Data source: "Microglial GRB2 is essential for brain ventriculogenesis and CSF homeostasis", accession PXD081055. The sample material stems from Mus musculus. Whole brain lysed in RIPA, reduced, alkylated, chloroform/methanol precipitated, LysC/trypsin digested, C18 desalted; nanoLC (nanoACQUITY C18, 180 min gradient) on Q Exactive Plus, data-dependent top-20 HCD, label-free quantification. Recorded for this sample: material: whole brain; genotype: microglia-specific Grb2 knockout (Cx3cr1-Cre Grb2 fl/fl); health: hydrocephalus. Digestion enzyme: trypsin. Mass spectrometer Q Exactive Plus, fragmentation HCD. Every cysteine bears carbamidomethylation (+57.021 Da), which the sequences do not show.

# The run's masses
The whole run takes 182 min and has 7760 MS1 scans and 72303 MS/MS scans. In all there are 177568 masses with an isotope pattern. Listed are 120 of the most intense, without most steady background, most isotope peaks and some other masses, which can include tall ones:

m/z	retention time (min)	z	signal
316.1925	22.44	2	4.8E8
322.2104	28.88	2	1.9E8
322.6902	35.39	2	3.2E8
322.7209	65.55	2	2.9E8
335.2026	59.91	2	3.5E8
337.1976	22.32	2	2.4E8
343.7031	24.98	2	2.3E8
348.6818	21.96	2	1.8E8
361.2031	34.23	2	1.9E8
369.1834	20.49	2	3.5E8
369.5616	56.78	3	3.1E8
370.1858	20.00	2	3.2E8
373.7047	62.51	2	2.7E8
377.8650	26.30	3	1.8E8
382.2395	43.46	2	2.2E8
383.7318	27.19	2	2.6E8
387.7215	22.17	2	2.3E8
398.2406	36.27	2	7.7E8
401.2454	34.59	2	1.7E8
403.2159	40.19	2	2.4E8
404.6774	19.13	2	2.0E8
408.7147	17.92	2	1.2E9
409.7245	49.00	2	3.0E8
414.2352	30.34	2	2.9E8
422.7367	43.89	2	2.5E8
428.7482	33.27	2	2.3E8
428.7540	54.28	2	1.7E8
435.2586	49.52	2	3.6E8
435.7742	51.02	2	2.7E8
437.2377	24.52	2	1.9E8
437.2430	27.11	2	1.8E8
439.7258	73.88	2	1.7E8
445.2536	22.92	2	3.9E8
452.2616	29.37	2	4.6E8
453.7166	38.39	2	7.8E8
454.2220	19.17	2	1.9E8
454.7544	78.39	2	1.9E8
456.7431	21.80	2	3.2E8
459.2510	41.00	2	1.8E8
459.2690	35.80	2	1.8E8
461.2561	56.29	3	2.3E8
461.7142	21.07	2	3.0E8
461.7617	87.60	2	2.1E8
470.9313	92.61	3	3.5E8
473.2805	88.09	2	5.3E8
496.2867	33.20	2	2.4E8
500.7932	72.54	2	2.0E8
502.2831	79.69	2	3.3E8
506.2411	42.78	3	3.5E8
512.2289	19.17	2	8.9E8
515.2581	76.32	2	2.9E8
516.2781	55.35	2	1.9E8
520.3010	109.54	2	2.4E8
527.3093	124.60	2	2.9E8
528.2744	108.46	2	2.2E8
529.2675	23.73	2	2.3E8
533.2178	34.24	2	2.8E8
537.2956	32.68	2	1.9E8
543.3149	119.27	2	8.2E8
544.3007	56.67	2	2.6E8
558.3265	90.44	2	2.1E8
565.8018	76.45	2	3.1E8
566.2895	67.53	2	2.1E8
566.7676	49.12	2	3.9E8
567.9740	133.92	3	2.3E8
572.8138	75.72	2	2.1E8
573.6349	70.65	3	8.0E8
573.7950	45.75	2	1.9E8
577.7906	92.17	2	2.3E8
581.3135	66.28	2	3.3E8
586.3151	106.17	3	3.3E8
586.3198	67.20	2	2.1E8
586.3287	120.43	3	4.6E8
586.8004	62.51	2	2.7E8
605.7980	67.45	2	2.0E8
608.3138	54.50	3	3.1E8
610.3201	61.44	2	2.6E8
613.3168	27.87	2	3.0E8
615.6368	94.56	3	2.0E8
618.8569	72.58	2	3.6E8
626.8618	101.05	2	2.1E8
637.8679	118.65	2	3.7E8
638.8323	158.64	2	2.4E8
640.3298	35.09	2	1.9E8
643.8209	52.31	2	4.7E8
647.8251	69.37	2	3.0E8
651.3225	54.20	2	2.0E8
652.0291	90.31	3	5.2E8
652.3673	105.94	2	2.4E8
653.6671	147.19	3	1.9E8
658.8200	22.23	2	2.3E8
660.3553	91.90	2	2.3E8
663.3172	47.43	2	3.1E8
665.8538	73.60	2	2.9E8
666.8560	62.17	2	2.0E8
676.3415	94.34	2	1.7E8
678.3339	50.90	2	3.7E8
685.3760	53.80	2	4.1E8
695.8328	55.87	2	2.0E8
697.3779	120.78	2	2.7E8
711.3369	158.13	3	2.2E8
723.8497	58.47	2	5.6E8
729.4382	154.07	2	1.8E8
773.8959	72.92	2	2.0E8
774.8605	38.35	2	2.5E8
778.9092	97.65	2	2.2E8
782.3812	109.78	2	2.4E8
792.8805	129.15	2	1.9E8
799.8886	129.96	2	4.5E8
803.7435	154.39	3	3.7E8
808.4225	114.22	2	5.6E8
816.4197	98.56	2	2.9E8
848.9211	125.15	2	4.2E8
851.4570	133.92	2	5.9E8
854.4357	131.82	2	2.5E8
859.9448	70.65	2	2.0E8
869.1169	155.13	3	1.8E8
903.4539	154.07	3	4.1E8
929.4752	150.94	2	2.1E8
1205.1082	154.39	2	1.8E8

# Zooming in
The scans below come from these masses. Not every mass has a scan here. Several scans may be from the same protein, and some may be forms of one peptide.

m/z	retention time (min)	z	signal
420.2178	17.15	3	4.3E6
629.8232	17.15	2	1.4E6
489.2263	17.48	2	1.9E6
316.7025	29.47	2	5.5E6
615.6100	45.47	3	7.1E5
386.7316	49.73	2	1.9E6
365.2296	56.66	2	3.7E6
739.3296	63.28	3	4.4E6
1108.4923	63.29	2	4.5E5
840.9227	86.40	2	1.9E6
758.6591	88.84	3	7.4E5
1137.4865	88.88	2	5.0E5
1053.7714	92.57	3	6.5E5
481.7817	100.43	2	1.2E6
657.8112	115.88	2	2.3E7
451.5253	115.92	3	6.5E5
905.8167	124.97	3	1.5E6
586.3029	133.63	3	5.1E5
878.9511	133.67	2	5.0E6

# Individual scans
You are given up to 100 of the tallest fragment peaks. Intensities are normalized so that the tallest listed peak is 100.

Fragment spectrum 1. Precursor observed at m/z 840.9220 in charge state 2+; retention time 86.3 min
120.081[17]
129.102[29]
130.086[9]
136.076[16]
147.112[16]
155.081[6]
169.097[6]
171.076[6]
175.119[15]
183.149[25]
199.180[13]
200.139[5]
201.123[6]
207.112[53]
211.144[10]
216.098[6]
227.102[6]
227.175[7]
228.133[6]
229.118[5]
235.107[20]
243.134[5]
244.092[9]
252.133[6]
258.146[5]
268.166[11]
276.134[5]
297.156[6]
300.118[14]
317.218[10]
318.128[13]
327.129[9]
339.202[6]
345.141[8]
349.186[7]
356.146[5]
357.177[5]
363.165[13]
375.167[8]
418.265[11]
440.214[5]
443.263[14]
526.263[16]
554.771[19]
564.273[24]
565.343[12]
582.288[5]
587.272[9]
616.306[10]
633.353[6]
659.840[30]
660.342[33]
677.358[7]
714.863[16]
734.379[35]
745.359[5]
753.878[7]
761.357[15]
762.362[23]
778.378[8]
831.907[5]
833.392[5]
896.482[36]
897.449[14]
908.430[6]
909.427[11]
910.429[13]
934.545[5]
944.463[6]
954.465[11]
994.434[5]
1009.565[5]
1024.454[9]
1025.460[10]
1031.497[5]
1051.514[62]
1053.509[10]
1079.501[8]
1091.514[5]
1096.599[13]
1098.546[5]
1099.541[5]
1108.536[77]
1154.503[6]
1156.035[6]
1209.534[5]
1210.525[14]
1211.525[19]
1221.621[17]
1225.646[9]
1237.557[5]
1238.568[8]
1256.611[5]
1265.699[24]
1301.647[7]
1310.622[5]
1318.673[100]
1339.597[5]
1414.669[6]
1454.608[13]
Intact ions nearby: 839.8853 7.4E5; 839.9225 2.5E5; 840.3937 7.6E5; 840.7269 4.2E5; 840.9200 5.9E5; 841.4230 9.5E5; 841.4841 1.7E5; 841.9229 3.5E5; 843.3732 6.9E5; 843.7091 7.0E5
Fragment ions:
175.119	y1
349.186	y3
564.273	y5
677.358	y6
734.379	y7
897.449	y8
954.465	y9
1051.514	y10
526.263	y10^2+
1108.536	y11
554.771	y11^2+
1221.621	y12
1318.673	y13
659.840	y13^2+
235.107	b2
363.165	b3
440.214	y8-18^2+
1091.514	y11-17
1301.647	y13-17
714.863	y14-18^2+
207.112	a2
831.907	precursor-18^2+
155.081	int. GP
183.149	int. PL-28
201.123	int. IS
211.144	int. PL
216.098	int. SQ
258.146	int. GIS
268.166	int. PLG
276.134	int. FQ
339.202	int. QPL
375.167	int. GPGY
120.081	imm F
136.076	imm Y
660.342	y13^2+ 13C
Proposed peptide: SFQPLGPGYGISQSSR
Confidence: near certain, 99%
From: CLIP-associating protein 2 (Clasp2, Q8BRT1)

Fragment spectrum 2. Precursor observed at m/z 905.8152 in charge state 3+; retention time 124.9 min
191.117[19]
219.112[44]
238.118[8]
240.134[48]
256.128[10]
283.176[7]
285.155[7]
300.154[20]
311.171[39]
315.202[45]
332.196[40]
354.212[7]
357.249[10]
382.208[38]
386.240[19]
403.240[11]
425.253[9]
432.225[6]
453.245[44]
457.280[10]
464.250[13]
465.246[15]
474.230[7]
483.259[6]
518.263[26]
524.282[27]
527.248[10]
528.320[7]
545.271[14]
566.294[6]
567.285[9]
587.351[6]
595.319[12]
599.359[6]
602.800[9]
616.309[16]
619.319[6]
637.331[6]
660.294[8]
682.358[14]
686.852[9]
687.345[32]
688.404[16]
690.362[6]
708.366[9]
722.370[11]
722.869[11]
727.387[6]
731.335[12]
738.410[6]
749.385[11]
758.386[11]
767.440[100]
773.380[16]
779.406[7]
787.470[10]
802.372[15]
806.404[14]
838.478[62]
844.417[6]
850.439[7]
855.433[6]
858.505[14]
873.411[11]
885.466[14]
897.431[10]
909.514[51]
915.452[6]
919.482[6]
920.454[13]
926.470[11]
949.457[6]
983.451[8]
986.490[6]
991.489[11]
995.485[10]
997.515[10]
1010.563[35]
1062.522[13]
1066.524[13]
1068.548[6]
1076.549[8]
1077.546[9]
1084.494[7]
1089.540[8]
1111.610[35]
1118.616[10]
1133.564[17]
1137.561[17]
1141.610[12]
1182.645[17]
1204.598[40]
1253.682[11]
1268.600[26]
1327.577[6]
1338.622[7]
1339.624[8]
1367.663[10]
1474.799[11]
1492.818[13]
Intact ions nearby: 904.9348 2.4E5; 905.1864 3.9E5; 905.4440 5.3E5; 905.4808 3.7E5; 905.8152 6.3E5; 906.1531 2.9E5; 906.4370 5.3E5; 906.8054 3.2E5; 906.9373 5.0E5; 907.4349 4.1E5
Fragment ions: none made
Proposed peptide: not identified
Some peaks fit a peptide that may have been co-isolated: QSTQVMAASMSAFDPLK [z=2] - y3 357.249, y9 995.485, y10 1066.524, y11 1137.561, y12 1268.600, y13 1367.663

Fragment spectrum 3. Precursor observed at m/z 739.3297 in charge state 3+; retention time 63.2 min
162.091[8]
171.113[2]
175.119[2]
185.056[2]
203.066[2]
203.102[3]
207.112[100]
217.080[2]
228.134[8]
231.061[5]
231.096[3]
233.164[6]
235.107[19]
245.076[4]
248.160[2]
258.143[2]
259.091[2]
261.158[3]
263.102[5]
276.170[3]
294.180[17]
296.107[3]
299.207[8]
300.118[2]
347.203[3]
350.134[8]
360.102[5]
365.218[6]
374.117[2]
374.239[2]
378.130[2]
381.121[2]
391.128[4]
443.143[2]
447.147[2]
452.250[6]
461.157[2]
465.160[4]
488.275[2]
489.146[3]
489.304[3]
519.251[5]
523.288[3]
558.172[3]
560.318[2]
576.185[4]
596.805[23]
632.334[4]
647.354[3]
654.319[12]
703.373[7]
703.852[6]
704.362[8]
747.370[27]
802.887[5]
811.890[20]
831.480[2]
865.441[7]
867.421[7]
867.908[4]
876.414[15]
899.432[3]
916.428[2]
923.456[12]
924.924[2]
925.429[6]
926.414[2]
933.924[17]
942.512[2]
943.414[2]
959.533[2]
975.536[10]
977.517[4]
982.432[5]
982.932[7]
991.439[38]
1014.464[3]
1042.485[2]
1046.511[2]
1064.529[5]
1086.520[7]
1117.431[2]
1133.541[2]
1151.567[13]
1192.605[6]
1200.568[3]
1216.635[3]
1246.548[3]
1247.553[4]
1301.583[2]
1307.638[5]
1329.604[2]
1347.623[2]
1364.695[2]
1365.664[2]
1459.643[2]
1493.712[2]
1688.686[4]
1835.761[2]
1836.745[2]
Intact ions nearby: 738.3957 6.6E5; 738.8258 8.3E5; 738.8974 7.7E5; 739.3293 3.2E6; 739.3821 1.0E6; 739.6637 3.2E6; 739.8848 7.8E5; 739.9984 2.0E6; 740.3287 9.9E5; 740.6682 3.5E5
Fragment ions:
294.180	y2
365.218	y3
452.250	y4
523.288	y5
865.441	y9
1192.605	y12
596.805	y12^2+
1307.638	y13
654.319	y13^2+
703.852	y14^2+
747.370	y15^2+
811.890	y16^2+
876.414	y17^2+
933.924	y18^2+
991.439	y19^2+
235.107	b2
350.134	b3
465.160	b4
276.170	y2-18
802.887	y16-18^2+
924.924	y18-18^2+
982.432	y19-18^2+
982.932	y19-17^2+
447.147	b4-18
207.112	a2
203.066	int. DD-28
217.080	int. ES
231.061	int. DD
231.096	int. EE-28
245.076	int. DE
259.091	int. EE
263.102	int. FD
360.102	int. DDE
374.117	int. DEE
378.130	int. FDD
489.146	int. DDEE
Proposed peptide: SFDDEESVDGNRPSSAASAFK
Confidence: near certain, 99%
From: CLIP-associating protein 2 (Clasp2, Q8BRT1)

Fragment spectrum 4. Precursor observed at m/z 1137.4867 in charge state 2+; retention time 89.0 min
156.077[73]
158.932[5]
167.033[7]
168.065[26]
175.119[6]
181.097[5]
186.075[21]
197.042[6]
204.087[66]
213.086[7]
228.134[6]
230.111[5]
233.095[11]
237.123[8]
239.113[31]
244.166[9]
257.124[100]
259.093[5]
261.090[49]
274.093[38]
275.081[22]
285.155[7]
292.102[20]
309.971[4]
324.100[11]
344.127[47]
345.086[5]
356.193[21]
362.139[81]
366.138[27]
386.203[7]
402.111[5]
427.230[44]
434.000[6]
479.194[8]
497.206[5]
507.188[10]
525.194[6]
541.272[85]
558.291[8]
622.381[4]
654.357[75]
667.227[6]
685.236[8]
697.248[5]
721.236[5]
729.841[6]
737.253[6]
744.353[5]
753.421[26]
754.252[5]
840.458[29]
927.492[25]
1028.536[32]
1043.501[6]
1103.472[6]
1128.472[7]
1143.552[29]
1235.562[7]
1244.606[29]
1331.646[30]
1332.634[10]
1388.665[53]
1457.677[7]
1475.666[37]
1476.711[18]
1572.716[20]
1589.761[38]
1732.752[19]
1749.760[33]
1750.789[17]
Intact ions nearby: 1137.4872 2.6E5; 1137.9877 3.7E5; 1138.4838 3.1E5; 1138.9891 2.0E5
Fragment ions:
156.077	y1
257.124	y2
356.193	y3
427.230	y4
541.272	y5
654.357	y6
753.421	y7
840.458	y8
927.492	y9
1028.536	y10
1143.552	y11
1244.606	y12
1331.646	y13
1388.665	y14
1589.761	y16
1749.760	y17
261.090	b2
362.139	b3
525.194	b4
685.236	b5
239.113	y2-18
1457.677	y15-18
729.841	y15-17^2+
1572.716	y16-17
1732.752	y17-17
344.127	b3-18
507.188	b4-18
667.227	b5-18
233.095	a2
497.206	a4
1128.472	precursor-18^2+
228.134	int. IN
275.081	int. CN
285.155	int. NAV
324.100	int. YC
386.203	int. NAVT
Proposed peptide: METYCNSGSTDTSSVINAVTH
Confidence: near certain, 99%
From: D-beta-hydroxybutyrate dehydrogenase, mitochondrial (Bdh1, Q80XN0)

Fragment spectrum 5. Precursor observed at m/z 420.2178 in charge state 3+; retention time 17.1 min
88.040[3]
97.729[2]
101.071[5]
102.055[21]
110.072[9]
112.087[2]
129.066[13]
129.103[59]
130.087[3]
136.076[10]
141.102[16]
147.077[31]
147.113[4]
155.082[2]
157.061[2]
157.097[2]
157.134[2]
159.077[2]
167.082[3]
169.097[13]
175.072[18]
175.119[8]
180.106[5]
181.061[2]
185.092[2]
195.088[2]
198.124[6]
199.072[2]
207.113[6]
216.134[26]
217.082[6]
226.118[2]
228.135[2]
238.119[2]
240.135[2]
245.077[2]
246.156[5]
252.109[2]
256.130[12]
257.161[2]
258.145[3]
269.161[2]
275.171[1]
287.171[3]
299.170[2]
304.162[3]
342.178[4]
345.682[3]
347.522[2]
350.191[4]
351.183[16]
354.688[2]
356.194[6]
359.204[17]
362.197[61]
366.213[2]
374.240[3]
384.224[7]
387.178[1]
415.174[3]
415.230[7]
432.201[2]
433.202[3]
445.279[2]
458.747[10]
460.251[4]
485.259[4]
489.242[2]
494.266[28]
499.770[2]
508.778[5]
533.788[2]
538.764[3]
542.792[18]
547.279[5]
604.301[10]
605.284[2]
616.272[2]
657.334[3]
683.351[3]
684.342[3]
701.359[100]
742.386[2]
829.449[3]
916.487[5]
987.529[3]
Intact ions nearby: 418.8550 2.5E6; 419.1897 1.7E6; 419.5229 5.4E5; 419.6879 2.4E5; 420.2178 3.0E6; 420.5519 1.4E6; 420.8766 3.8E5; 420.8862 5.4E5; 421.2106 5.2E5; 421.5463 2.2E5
Fragment ions:
175.119	y1
359.204	y3
180.106	y3^2+
460.251	y4
547.279	y5
604.301	y6
701.359	y7
351.183	y7^2+
829.449	y8
415.230	y8^2+
916.487	y9
458.747	y9^2+
987.529	y10
494.266	y10^2+
542.792	y11^2+
362.197	y11^3+
175.072	b2
342.178	y3-17
683.351	y7-18
485.259	y10-18^2+
533.788	y11-18^2+
157.061	b2-18
147.077	a2
141.102	int. PA-28
155.082	int. PG
157.097	int. SP-28
159.077	int. AS
167.082	int. SP-18
169.097	int. PA
185.092	int. SP
198.124	int. SK-18
216.134	int. SK
238.119	int. SPA-18
256.130	int. SPA
269.161	int. ASK-18
287.171	int. ASK
384.224	int. PASK
112.087	imm R-17
Proposed peptide: SSPASKPGSTPSR
Confidence: near certain, 99%
From: Microtubule-associated protein RP/EB family member 2 (Mapre2, Q8R001)

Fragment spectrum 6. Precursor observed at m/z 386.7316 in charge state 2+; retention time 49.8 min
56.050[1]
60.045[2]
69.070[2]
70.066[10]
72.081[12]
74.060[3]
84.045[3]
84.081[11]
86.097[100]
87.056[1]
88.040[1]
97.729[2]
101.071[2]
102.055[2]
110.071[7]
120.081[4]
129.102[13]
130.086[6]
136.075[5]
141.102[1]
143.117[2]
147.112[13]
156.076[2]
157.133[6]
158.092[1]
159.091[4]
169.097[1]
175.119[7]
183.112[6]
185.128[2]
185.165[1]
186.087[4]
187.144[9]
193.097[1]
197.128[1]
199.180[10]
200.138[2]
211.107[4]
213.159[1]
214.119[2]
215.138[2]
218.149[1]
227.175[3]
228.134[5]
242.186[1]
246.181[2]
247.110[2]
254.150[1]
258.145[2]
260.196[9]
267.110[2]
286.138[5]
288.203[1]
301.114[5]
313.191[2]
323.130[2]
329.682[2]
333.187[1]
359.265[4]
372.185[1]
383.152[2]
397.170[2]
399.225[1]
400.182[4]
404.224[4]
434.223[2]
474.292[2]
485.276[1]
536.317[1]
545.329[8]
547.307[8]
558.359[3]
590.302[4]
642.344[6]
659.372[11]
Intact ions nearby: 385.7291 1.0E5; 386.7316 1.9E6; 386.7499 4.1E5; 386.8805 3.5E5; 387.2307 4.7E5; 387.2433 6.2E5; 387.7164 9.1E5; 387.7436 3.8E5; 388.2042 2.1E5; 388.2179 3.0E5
Fragment ions:
147.112	y1
260.196	y2
359.265	y3
474.292	y4
545.329	y5
659.372	y6
228.134	b2
129.102	y1-18
130.086	y1-17
242.186	y2-18
642.344	y6-17
211.107	b2-17
397.170	b4-17
200.138	a2
158.092	int. NA-28
185.165	int. VL-28
186.087	int. NA
213.159	int. VL
286.138	int. ADV
301.114	int. NAD
399.225	int. ADVL
400.182	int. NADV
72.081	imm V
84.081	imm K-17
86.097	imm L/I
87.056	imm N
88.040	imm D
Proposed peptide: LNADVLK
Confidence: near certain, 99%
From: GTPase-activating protein and VPS9 domain-containing protein 1 (Gapvd1, Q6PAR5)

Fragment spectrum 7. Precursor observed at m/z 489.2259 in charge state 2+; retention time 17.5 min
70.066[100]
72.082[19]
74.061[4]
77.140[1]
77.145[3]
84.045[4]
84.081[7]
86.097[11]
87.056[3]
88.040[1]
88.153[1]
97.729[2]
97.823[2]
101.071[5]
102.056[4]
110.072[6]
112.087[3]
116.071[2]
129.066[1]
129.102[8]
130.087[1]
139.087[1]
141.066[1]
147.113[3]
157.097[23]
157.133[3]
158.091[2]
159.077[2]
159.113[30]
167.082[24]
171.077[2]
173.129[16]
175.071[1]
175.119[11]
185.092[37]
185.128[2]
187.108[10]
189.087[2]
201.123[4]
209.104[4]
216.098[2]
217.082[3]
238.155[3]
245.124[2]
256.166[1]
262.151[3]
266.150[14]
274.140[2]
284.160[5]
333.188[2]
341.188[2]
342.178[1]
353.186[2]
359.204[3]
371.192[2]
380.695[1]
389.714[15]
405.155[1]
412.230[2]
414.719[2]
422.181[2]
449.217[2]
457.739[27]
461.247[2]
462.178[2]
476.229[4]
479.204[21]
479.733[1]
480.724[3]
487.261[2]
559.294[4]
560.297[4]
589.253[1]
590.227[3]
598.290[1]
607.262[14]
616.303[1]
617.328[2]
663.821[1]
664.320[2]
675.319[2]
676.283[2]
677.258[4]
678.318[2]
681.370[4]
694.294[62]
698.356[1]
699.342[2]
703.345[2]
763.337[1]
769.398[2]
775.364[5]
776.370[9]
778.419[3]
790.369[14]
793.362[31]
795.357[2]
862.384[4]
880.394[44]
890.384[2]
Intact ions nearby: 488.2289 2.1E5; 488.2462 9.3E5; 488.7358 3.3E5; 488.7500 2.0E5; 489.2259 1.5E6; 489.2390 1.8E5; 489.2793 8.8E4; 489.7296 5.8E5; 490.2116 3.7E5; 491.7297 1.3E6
Fragment ions:
175.119	y1
262.151	y2
422.181	y3
479.204	y4
607.262	y5
694.294	y6
793.362	y7
880.394	y8
185.092	b2
284.160	b3
371.192	b4
158.091	y1-17
245.124	y2-17
405.155	y3-17
462.178	y4-17
589.253	y5-18
676.283	y6-18
862.384	y8-18
167.082	b2-18
266.150	b3-18
353.186	b4-18
157.097	a2
256.166	a3
159.113	int. SV-28
187.108	int. SV
216.098	int. SQ
274.140	int. SVS
70.066	imm P
72.082	imm V
84.045	imm Q-17
101.071	imm Q
112.087	imm R-17
Proposed peptide: PSVSQGCSR
Confidence: near certain, 99%
From: CLIP-associating protein 2 (Clasp2, Q8BRT1)

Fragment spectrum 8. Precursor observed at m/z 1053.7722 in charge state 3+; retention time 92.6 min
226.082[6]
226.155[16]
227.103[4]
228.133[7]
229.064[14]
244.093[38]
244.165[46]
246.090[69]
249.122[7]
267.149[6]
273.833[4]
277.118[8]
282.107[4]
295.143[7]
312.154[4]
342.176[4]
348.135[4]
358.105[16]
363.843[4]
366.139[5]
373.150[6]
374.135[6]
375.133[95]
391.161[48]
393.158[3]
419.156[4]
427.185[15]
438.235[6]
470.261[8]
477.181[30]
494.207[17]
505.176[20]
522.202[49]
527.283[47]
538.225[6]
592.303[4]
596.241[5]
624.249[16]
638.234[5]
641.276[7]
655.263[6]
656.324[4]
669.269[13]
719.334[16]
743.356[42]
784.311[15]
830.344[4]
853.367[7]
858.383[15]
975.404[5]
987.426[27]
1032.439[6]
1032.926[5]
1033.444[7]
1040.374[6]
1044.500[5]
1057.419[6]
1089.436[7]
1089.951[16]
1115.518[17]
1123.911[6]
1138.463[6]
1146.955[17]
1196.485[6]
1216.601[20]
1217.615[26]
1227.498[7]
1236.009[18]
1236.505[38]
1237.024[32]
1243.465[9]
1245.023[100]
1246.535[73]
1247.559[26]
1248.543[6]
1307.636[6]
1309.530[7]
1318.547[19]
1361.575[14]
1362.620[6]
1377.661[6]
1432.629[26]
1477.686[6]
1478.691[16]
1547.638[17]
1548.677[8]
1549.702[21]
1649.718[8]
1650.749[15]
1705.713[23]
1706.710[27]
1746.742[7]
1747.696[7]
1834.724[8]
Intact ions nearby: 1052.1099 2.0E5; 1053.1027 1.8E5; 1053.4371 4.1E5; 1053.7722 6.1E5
Fragment ions:
244.165	y2
470.261	y4
527.283	y5
656.324	y6
743.356	y7
858.383	y8
987.426	y9
1115.518	y10
1361.575	y12
1432.629	y13
1547.638	y14
1705.713	y16
853.367	y16^2+
1089.436	y20^2+
1146.955	y21^2+
1196.485	y22^2+
1245.023	y23^2+
1318.547	y24^2+
246.090	b2
375.133	b3
522.202	b4
669.269	b5
226.155	y2-18
1236.009	y23-18^2+
1236.505	y23-17^2+
229.064	b2-17
358.105	b3-17
505.176	b4-17
494.207	a4
641.276	a5
226.082	int. NE-18
227.103	int. PE
244.093	int. NE
249.122	int. EF-28
267.149	int. FF-28
277.118	int. EF
295.143	int. FF
312.154	int. PVD
373.150	int. NEF-18
391.161	int. NEF
427.185	int. PVDD
538.225	int. NEFF
655.263	int. PVDDNN
1706.710	y16 13C
Proposed peptide: MNEFFPVDDNNEGTDADMKEDSEGPEPK at M+2
Confidence: near certain, 99%
From: ADP-ribose glycohydrolase MACROD2 (Macrod2, Q3UYG8)

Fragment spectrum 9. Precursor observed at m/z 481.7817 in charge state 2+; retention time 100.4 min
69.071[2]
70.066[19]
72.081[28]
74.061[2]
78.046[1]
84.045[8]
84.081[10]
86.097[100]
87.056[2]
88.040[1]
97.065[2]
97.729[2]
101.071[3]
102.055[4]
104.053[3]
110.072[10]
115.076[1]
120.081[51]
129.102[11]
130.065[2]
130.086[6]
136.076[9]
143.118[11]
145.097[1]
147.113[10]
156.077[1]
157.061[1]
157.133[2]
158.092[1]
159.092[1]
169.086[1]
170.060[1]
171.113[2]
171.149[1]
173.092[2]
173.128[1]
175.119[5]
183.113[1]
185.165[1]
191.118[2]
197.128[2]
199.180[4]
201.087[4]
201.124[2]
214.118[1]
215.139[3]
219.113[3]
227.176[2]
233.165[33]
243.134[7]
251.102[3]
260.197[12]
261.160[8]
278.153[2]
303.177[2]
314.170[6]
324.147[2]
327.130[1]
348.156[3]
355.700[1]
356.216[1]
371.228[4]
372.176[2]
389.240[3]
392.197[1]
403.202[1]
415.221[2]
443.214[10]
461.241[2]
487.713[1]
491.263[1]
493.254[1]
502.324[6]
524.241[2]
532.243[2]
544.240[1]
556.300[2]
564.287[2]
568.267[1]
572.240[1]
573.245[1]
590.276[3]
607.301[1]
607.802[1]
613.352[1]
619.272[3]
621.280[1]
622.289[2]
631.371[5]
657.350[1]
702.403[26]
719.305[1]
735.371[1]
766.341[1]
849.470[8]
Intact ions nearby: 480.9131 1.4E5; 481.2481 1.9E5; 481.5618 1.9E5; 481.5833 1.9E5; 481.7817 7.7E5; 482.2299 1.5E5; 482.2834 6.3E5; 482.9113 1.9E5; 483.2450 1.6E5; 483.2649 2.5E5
Fragment ions:
147.113	y1
260.197	y2
389.240	y3
502.324	y4
631.371	y5
702.403	y6
849.470	y7
261.160	b2
461.241	b4
129.102	y1-18
130.086	y1-17
371.228	y3-18
613.352	y5-18
233.165	a2
173.092	int. AE-28
191.118	int. FA-28
201.087	int. AE
215.139	int. EL-28
219.113	int. FA
243.134	int. EL
314.170	int. AEL
348.156	int. FAE
356.216	int. LEI
372.176	int. ELE
443.214	int. AELE
84.045	imm E-18
84.081	imm K-17
86.097	imm L/I
102.055	imm E
120.081	imm F
Proposed peptide: LFAELEIK
Confidence: near certain, 99%
From: DnaJ homolog subfamily C member 8 (Dnajc8, Q6NZB0)

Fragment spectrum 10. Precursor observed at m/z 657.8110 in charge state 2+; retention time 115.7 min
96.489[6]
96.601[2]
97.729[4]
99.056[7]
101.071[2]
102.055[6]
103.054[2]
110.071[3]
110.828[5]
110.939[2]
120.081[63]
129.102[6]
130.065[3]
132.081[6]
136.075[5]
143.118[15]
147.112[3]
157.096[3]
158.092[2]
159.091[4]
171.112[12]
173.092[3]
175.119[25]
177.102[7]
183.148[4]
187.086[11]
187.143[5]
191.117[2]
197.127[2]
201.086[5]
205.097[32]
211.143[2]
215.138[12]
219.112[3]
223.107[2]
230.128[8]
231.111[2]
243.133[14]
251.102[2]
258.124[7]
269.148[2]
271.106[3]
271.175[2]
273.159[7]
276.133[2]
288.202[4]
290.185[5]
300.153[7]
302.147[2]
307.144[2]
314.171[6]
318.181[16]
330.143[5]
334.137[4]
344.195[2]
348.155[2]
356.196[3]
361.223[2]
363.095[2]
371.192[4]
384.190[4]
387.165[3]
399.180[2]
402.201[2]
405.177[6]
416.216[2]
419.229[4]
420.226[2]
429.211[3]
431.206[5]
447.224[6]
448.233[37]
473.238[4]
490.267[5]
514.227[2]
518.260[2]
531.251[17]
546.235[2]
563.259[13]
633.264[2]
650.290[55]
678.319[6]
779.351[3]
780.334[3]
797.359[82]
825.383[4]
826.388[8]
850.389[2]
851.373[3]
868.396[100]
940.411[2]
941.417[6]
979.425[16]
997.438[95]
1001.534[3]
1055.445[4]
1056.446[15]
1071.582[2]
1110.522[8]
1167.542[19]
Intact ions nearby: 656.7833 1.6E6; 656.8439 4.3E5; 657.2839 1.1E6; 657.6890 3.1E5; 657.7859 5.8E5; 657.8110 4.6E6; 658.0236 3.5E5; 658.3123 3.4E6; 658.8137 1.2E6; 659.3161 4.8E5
Fragment ions:
175.119	y1
288.202	y2
448.233	y3
563.259	y4
650.290	y5
797.359	y6
399.180	y6^2+
868.396	y7
997.438	y8
1110.522	y9
1167.542	y10
205.097	b2
318.181	b3
447.224	b4
518.260	b5
158.092	y1-17
271.175	y2-17
431.206	y3-17
546.235	y4-17
633.264	y5-17
779.351	y6-18
780.334	y6-17
850.389	y7-18
851.373	y7-17
979.425	y8-18
187.086	b2-18
429.211	b4-18
177.102	a2
290.185	a3
419.229	a4
490.267	a5
143.118	int. GI-28
171.112	int. GI
173.092	int. EA-28
191.117	int. AF-28
201.086	int. EA
215.138	int. IE-28
219.112	int. AF
243.133	int. IE
300.153	int. GIE
314.171	int. IEA
330.143	int. EAF-18
348.155	int. EAF
363.095	int. SDC
371.192	int. GIEA
102.055	imm E
120.081	imm F
Proposed peptide: FGIEAFSDCLR
Confidence: near certain, 99%
From: D-beta-hydroxybutyrate dehydrogenase, mitochondrial (Bdh1, Q80XN0)
Likely co-fragmented peptide: AWDDFFPGSDR [z=2] - b2 258.124, y5 531.251, y6 678.319, y7 825.383, y8 940.411, y9 1055.445

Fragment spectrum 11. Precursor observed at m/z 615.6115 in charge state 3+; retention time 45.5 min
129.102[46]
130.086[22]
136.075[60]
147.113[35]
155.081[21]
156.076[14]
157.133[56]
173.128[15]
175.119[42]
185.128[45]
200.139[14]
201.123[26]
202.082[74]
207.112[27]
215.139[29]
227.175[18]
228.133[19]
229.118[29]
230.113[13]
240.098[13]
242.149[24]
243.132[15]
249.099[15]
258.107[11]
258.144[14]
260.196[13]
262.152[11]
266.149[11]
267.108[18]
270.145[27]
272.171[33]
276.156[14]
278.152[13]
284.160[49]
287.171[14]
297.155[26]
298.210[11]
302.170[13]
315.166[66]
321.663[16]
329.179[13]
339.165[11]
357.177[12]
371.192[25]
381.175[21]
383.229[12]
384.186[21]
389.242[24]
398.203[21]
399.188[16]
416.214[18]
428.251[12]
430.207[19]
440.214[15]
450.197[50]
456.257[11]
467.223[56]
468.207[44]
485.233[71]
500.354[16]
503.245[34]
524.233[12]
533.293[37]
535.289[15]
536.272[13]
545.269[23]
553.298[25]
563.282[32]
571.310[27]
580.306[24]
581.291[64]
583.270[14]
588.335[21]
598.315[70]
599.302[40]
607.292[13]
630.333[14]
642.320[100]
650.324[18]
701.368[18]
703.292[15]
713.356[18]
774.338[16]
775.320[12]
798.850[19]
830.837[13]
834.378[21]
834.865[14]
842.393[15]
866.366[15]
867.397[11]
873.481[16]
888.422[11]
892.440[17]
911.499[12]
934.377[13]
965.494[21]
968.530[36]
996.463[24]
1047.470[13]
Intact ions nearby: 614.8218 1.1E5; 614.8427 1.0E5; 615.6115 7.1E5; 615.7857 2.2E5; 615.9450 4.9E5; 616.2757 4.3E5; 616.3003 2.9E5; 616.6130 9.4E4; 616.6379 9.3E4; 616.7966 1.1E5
Fragment ions:
175.119	y1
262.152	y2
545.269	y5
642.320	y6
321.663	y6^2+
713.356	y7
357.177	y7^2+
842.393	y8
866.366	y16^2+
703.292	b6
774.338	b7
Proposed peptide: LCCPATATQEAPGPESR
Confidence: very likely, 90%
From: Zinc finger protein 428 (Znf428, Q8C1M2)

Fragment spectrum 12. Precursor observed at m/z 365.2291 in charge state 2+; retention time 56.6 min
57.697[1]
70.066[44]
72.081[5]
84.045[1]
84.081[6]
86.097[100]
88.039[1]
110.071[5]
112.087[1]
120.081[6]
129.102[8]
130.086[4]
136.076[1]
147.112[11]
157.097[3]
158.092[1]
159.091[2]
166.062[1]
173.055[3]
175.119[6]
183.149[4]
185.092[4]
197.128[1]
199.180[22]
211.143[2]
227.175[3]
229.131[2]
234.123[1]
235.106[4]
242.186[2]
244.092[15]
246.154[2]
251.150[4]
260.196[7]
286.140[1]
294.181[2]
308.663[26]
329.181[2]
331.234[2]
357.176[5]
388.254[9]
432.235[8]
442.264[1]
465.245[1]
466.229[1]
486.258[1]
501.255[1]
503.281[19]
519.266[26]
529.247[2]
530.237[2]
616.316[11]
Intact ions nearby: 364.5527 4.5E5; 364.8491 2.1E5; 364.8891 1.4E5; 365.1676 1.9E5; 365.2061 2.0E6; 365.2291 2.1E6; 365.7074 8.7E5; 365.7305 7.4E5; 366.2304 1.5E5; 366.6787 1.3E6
Fragment ions:
147.112	y1
260.196	y2
331.234	y3
388.254	y4
503.281	y5
227.175	b2
129.102	y1-18
130.086	y1-17
242.186	y2-18
486.258	y5-17
199.180	a2
173.055	int. DG
244.092	int. DGA
286.140	int. LDG
357.176	int. LDGA
84.081	imm K-17
86.097	imm L/I
88.039	imm D
Proposed peptide: LLDGALK
Confidence: near certain, 99%
From: CLIP-associating protein 2 (Clasp2, Q8BRT1)

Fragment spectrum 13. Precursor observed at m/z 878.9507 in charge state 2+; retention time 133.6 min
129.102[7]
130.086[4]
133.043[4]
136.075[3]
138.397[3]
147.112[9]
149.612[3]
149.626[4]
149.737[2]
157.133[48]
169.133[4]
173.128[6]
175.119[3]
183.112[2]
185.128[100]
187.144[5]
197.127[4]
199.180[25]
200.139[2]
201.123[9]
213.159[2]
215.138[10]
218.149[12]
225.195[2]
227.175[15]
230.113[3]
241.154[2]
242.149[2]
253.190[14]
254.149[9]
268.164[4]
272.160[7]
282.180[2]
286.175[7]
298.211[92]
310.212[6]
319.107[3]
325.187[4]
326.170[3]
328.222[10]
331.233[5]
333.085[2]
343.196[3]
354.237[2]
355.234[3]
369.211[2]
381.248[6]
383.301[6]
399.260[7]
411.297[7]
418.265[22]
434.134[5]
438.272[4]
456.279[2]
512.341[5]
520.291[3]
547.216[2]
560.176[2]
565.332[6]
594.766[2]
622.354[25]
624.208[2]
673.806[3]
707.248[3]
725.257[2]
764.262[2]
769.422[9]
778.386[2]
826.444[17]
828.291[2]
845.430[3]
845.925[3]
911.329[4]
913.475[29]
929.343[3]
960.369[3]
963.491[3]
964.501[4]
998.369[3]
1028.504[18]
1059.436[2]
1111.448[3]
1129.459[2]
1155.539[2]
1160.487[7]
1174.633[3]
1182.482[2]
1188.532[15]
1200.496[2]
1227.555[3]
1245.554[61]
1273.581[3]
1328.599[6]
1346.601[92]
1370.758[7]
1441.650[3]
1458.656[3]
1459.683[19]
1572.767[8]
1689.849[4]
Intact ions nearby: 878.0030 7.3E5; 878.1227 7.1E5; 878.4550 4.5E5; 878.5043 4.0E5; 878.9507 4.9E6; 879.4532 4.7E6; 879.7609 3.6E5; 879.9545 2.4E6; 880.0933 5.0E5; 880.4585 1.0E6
Fragment ions:
147.112	y1
218.149	y2
331.233	y3
418.265	y4
565.332	y5
622.354	y6
769.422	y7
826.444	y8
913.475	y9
1028.504	y10
1188.532	y11
594.766	y11^2+
1245.554	y12
1346.601	y13
673.806	y13^2+
1459.683	y14
1572.767	y15
185.128	b2
298.211	b3
411.297	b4
512.341	b5
129.102	y1-18
130.086	y1-17
200.139	y2-18
201.123	y2-17
1328.599	y13-18
157.133	a2
383.301	a4
187.144	int. IT-28
197.127	int. IT-18
199.180	int. IL-28
215.138	int. IT
227.175	int. IL
254.149	int. ITG-18
272.160	int. ITG
310.212	int. LIT-18
319.107	int. TGC
328.222	int. LIT
333.085	int. GCD
434.134	int. TGCD
133.043	imm C(cam)
Proposed peptide: AILITGCDSGFGFSLAK
Confidence: near certain, 99%
From: D-beta-hydroxybutyrate dehydrogenase, mitochondrial (Bdh1, Q80XN0)

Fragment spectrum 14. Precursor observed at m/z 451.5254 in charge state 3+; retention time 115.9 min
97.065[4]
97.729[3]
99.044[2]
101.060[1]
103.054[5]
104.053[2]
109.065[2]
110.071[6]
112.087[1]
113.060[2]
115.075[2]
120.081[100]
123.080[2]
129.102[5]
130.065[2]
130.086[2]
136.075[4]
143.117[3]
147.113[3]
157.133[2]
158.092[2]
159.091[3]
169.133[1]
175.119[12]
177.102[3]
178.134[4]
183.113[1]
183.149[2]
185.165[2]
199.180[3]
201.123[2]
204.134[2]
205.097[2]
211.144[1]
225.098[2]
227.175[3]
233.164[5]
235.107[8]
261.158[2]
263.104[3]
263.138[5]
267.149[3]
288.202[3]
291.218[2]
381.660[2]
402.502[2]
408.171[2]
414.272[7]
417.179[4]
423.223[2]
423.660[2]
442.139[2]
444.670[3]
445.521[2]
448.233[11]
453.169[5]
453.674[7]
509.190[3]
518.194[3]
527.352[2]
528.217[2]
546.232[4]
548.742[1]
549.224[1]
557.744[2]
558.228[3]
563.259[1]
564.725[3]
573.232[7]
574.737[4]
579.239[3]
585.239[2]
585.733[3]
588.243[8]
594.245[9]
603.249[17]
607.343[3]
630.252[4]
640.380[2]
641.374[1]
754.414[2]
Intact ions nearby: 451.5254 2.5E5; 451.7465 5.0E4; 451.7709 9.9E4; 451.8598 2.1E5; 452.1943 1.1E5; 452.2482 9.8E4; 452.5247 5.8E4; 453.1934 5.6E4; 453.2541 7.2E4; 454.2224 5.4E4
Against scan 10, the neutral mass is about 37.95 Da heavier. The peaks in common include scan 10's b2, y1, y2, y3 and y4.
Fragment ions:
175.119	y1
288.202	y2
448.233	y3
563.259	y4
518.194	y8^2+
574.737	y9^2+
603.249	y10^2+
402.502	y10^3+
205.097	b2
158.092	y1-17
546.232	y4-17
509.190	y8-18^2+
594.245	y10-18^2+
177.102	a2
445.521	precursor-18^3+
235.107	int. FS
112.087	imm R-17
120.081	imm F
Proposed peptide: FGIEAFSDCLR plus a calcium ion in place of two protons (+37.947 Da), site not determined
Confidence: very likely, 90%
From: D-beta-hydroxybutyrate dehydrogenase, mitochondrial (Bdh1, Q80XN0)

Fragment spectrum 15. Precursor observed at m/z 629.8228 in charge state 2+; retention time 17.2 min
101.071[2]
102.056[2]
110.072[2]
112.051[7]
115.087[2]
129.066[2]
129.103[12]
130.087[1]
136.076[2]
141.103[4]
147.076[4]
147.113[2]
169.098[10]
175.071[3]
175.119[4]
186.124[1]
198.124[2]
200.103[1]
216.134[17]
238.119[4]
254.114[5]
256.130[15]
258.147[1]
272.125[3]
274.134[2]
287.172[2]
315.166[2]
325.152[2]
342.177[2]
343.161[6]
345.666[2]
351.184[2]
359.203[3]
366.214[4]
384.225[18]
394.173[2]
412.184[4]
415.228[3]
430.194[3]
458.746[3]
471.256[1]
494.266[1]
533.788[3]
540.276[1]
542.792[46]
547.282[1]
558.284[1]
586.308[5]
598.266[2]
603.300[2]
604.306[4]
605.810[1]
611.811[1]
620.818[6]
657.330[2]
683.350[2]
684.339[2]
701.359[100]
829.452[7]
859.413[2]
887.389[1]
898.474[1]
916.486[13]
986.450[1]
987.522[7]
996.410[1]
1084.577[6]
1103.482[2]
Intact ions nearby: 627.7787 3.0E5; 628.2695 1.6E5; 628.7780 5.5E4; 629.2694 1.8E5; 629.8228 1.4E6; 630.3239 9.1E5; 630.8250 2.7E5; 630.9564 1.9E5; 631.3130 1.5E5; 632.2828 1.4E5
Same neutral mass as scan 5, at another charge and at about the same time. Recurring here: scan 5's y7^2+, y8, y8^2+, y9, y9^2+, y10, y10^2+ and y11^2+.
Fragment ions:
175.119	y1
359.203	y3
547.282	y5
604.306	y6
701.359	y7
351.184	y7^2+
829.452	y8
415.228	y8^2+
916.486	y9
458.746	y9^2+
987.522	y10
494.266	y10^2+
1084.577	y11
542.792	y11^2+
586.308	y12^2+
175.071	b2
272.125	b3
343.161	b4
430.194	b5
558.284	b6
342.177	y3-17
683.350	y7-18
684.339	y7-17
898.474	y9-18
533.788	y11-18^2+
254.114	b3-18
325.152	b4-18
412.184	b5-18
540.276	b6-18
147.076	a2
315.166	a4
620.818	precursor-18^2+
141.103	int. PA-28
169.098	int. PA
198.124	int. SK-18
216.134	int. SK
238.119	int. SPA-18
256.130	int. SPA
287.172	int. ASK
384.225	int. PASK
Proposed peptide: SSPASKPGSTPSR
Confidence: near certain, 99%
From: Microtubule-associated protein RP/EB family member 2 (Mapre2, Q8R001)

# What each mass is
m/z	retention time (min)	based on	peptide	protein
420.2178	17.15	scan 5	SSPASKPGSTPSR	Mapre2
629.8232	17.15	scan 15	SSPASKPGSTPSR	Mapre2
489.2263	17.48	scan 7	PSVSQGCSR	Clasp2
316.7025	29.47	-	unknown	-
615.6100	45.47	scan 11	LCCPATATQEAPGPESR	Znf428
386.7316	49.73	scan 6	LNADVLK	Gapvd1
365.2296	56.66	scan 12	LLDGALK	Clasp2
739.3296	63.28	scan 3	SFDDEESVDGNRPSSAASAFK	Clasp2
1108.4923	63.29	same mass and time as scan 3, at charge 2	SFDDEESVDGNRPSSAASAFK	Clasp2
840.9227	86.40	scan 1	SFQPLGPGYGISQSSR	Clasp2
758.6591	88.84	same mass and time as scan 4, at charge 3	METYCNSGSTDTSSVINAVTH	Bdh1
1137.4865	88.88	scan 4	METYCNSGSTDTSSVINAVTH	Bdh1
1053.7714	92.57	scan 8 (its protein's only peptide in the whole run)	MNEFFPVDDNNEGTDADMKEDSEGPEPK at M+2	Macrod2 (rests on one peptide)
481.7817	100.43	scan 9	LFAELEIK	Dnajc8
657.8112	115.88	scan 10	FGIEAFSDCLR	Bdh1
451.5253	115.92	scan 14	FGIEAFSDCLR and a calcium ion in place of two protons (+37.947 Da), position not fixed by the fragments	Bdh1
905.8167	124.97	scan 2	unknown	-
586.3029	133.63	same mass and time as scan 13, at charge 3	AILITGCDSGFGFSLAK	Bdh1
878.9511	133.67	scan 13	AILITGCDSGFGFSLAK	Bdh1

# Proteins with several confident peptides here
- Scans 1, 3, 7 and 12: 4 peptides of CLIP-associating protein 2 (Clasp2, Q8BRT1). These scans cover residues 14-34, 142-148, 528-536 and 551-566 of its 1286 residues.
- Scans 4, 10, 13 and 14: 3 peptides of D-beta-hydroxybutyrate dehydrogenase, mitochondrial (Bdh1, Q80XN0). These scans cover residues 57-73, 213-223 and 284-304 of its 343 residues.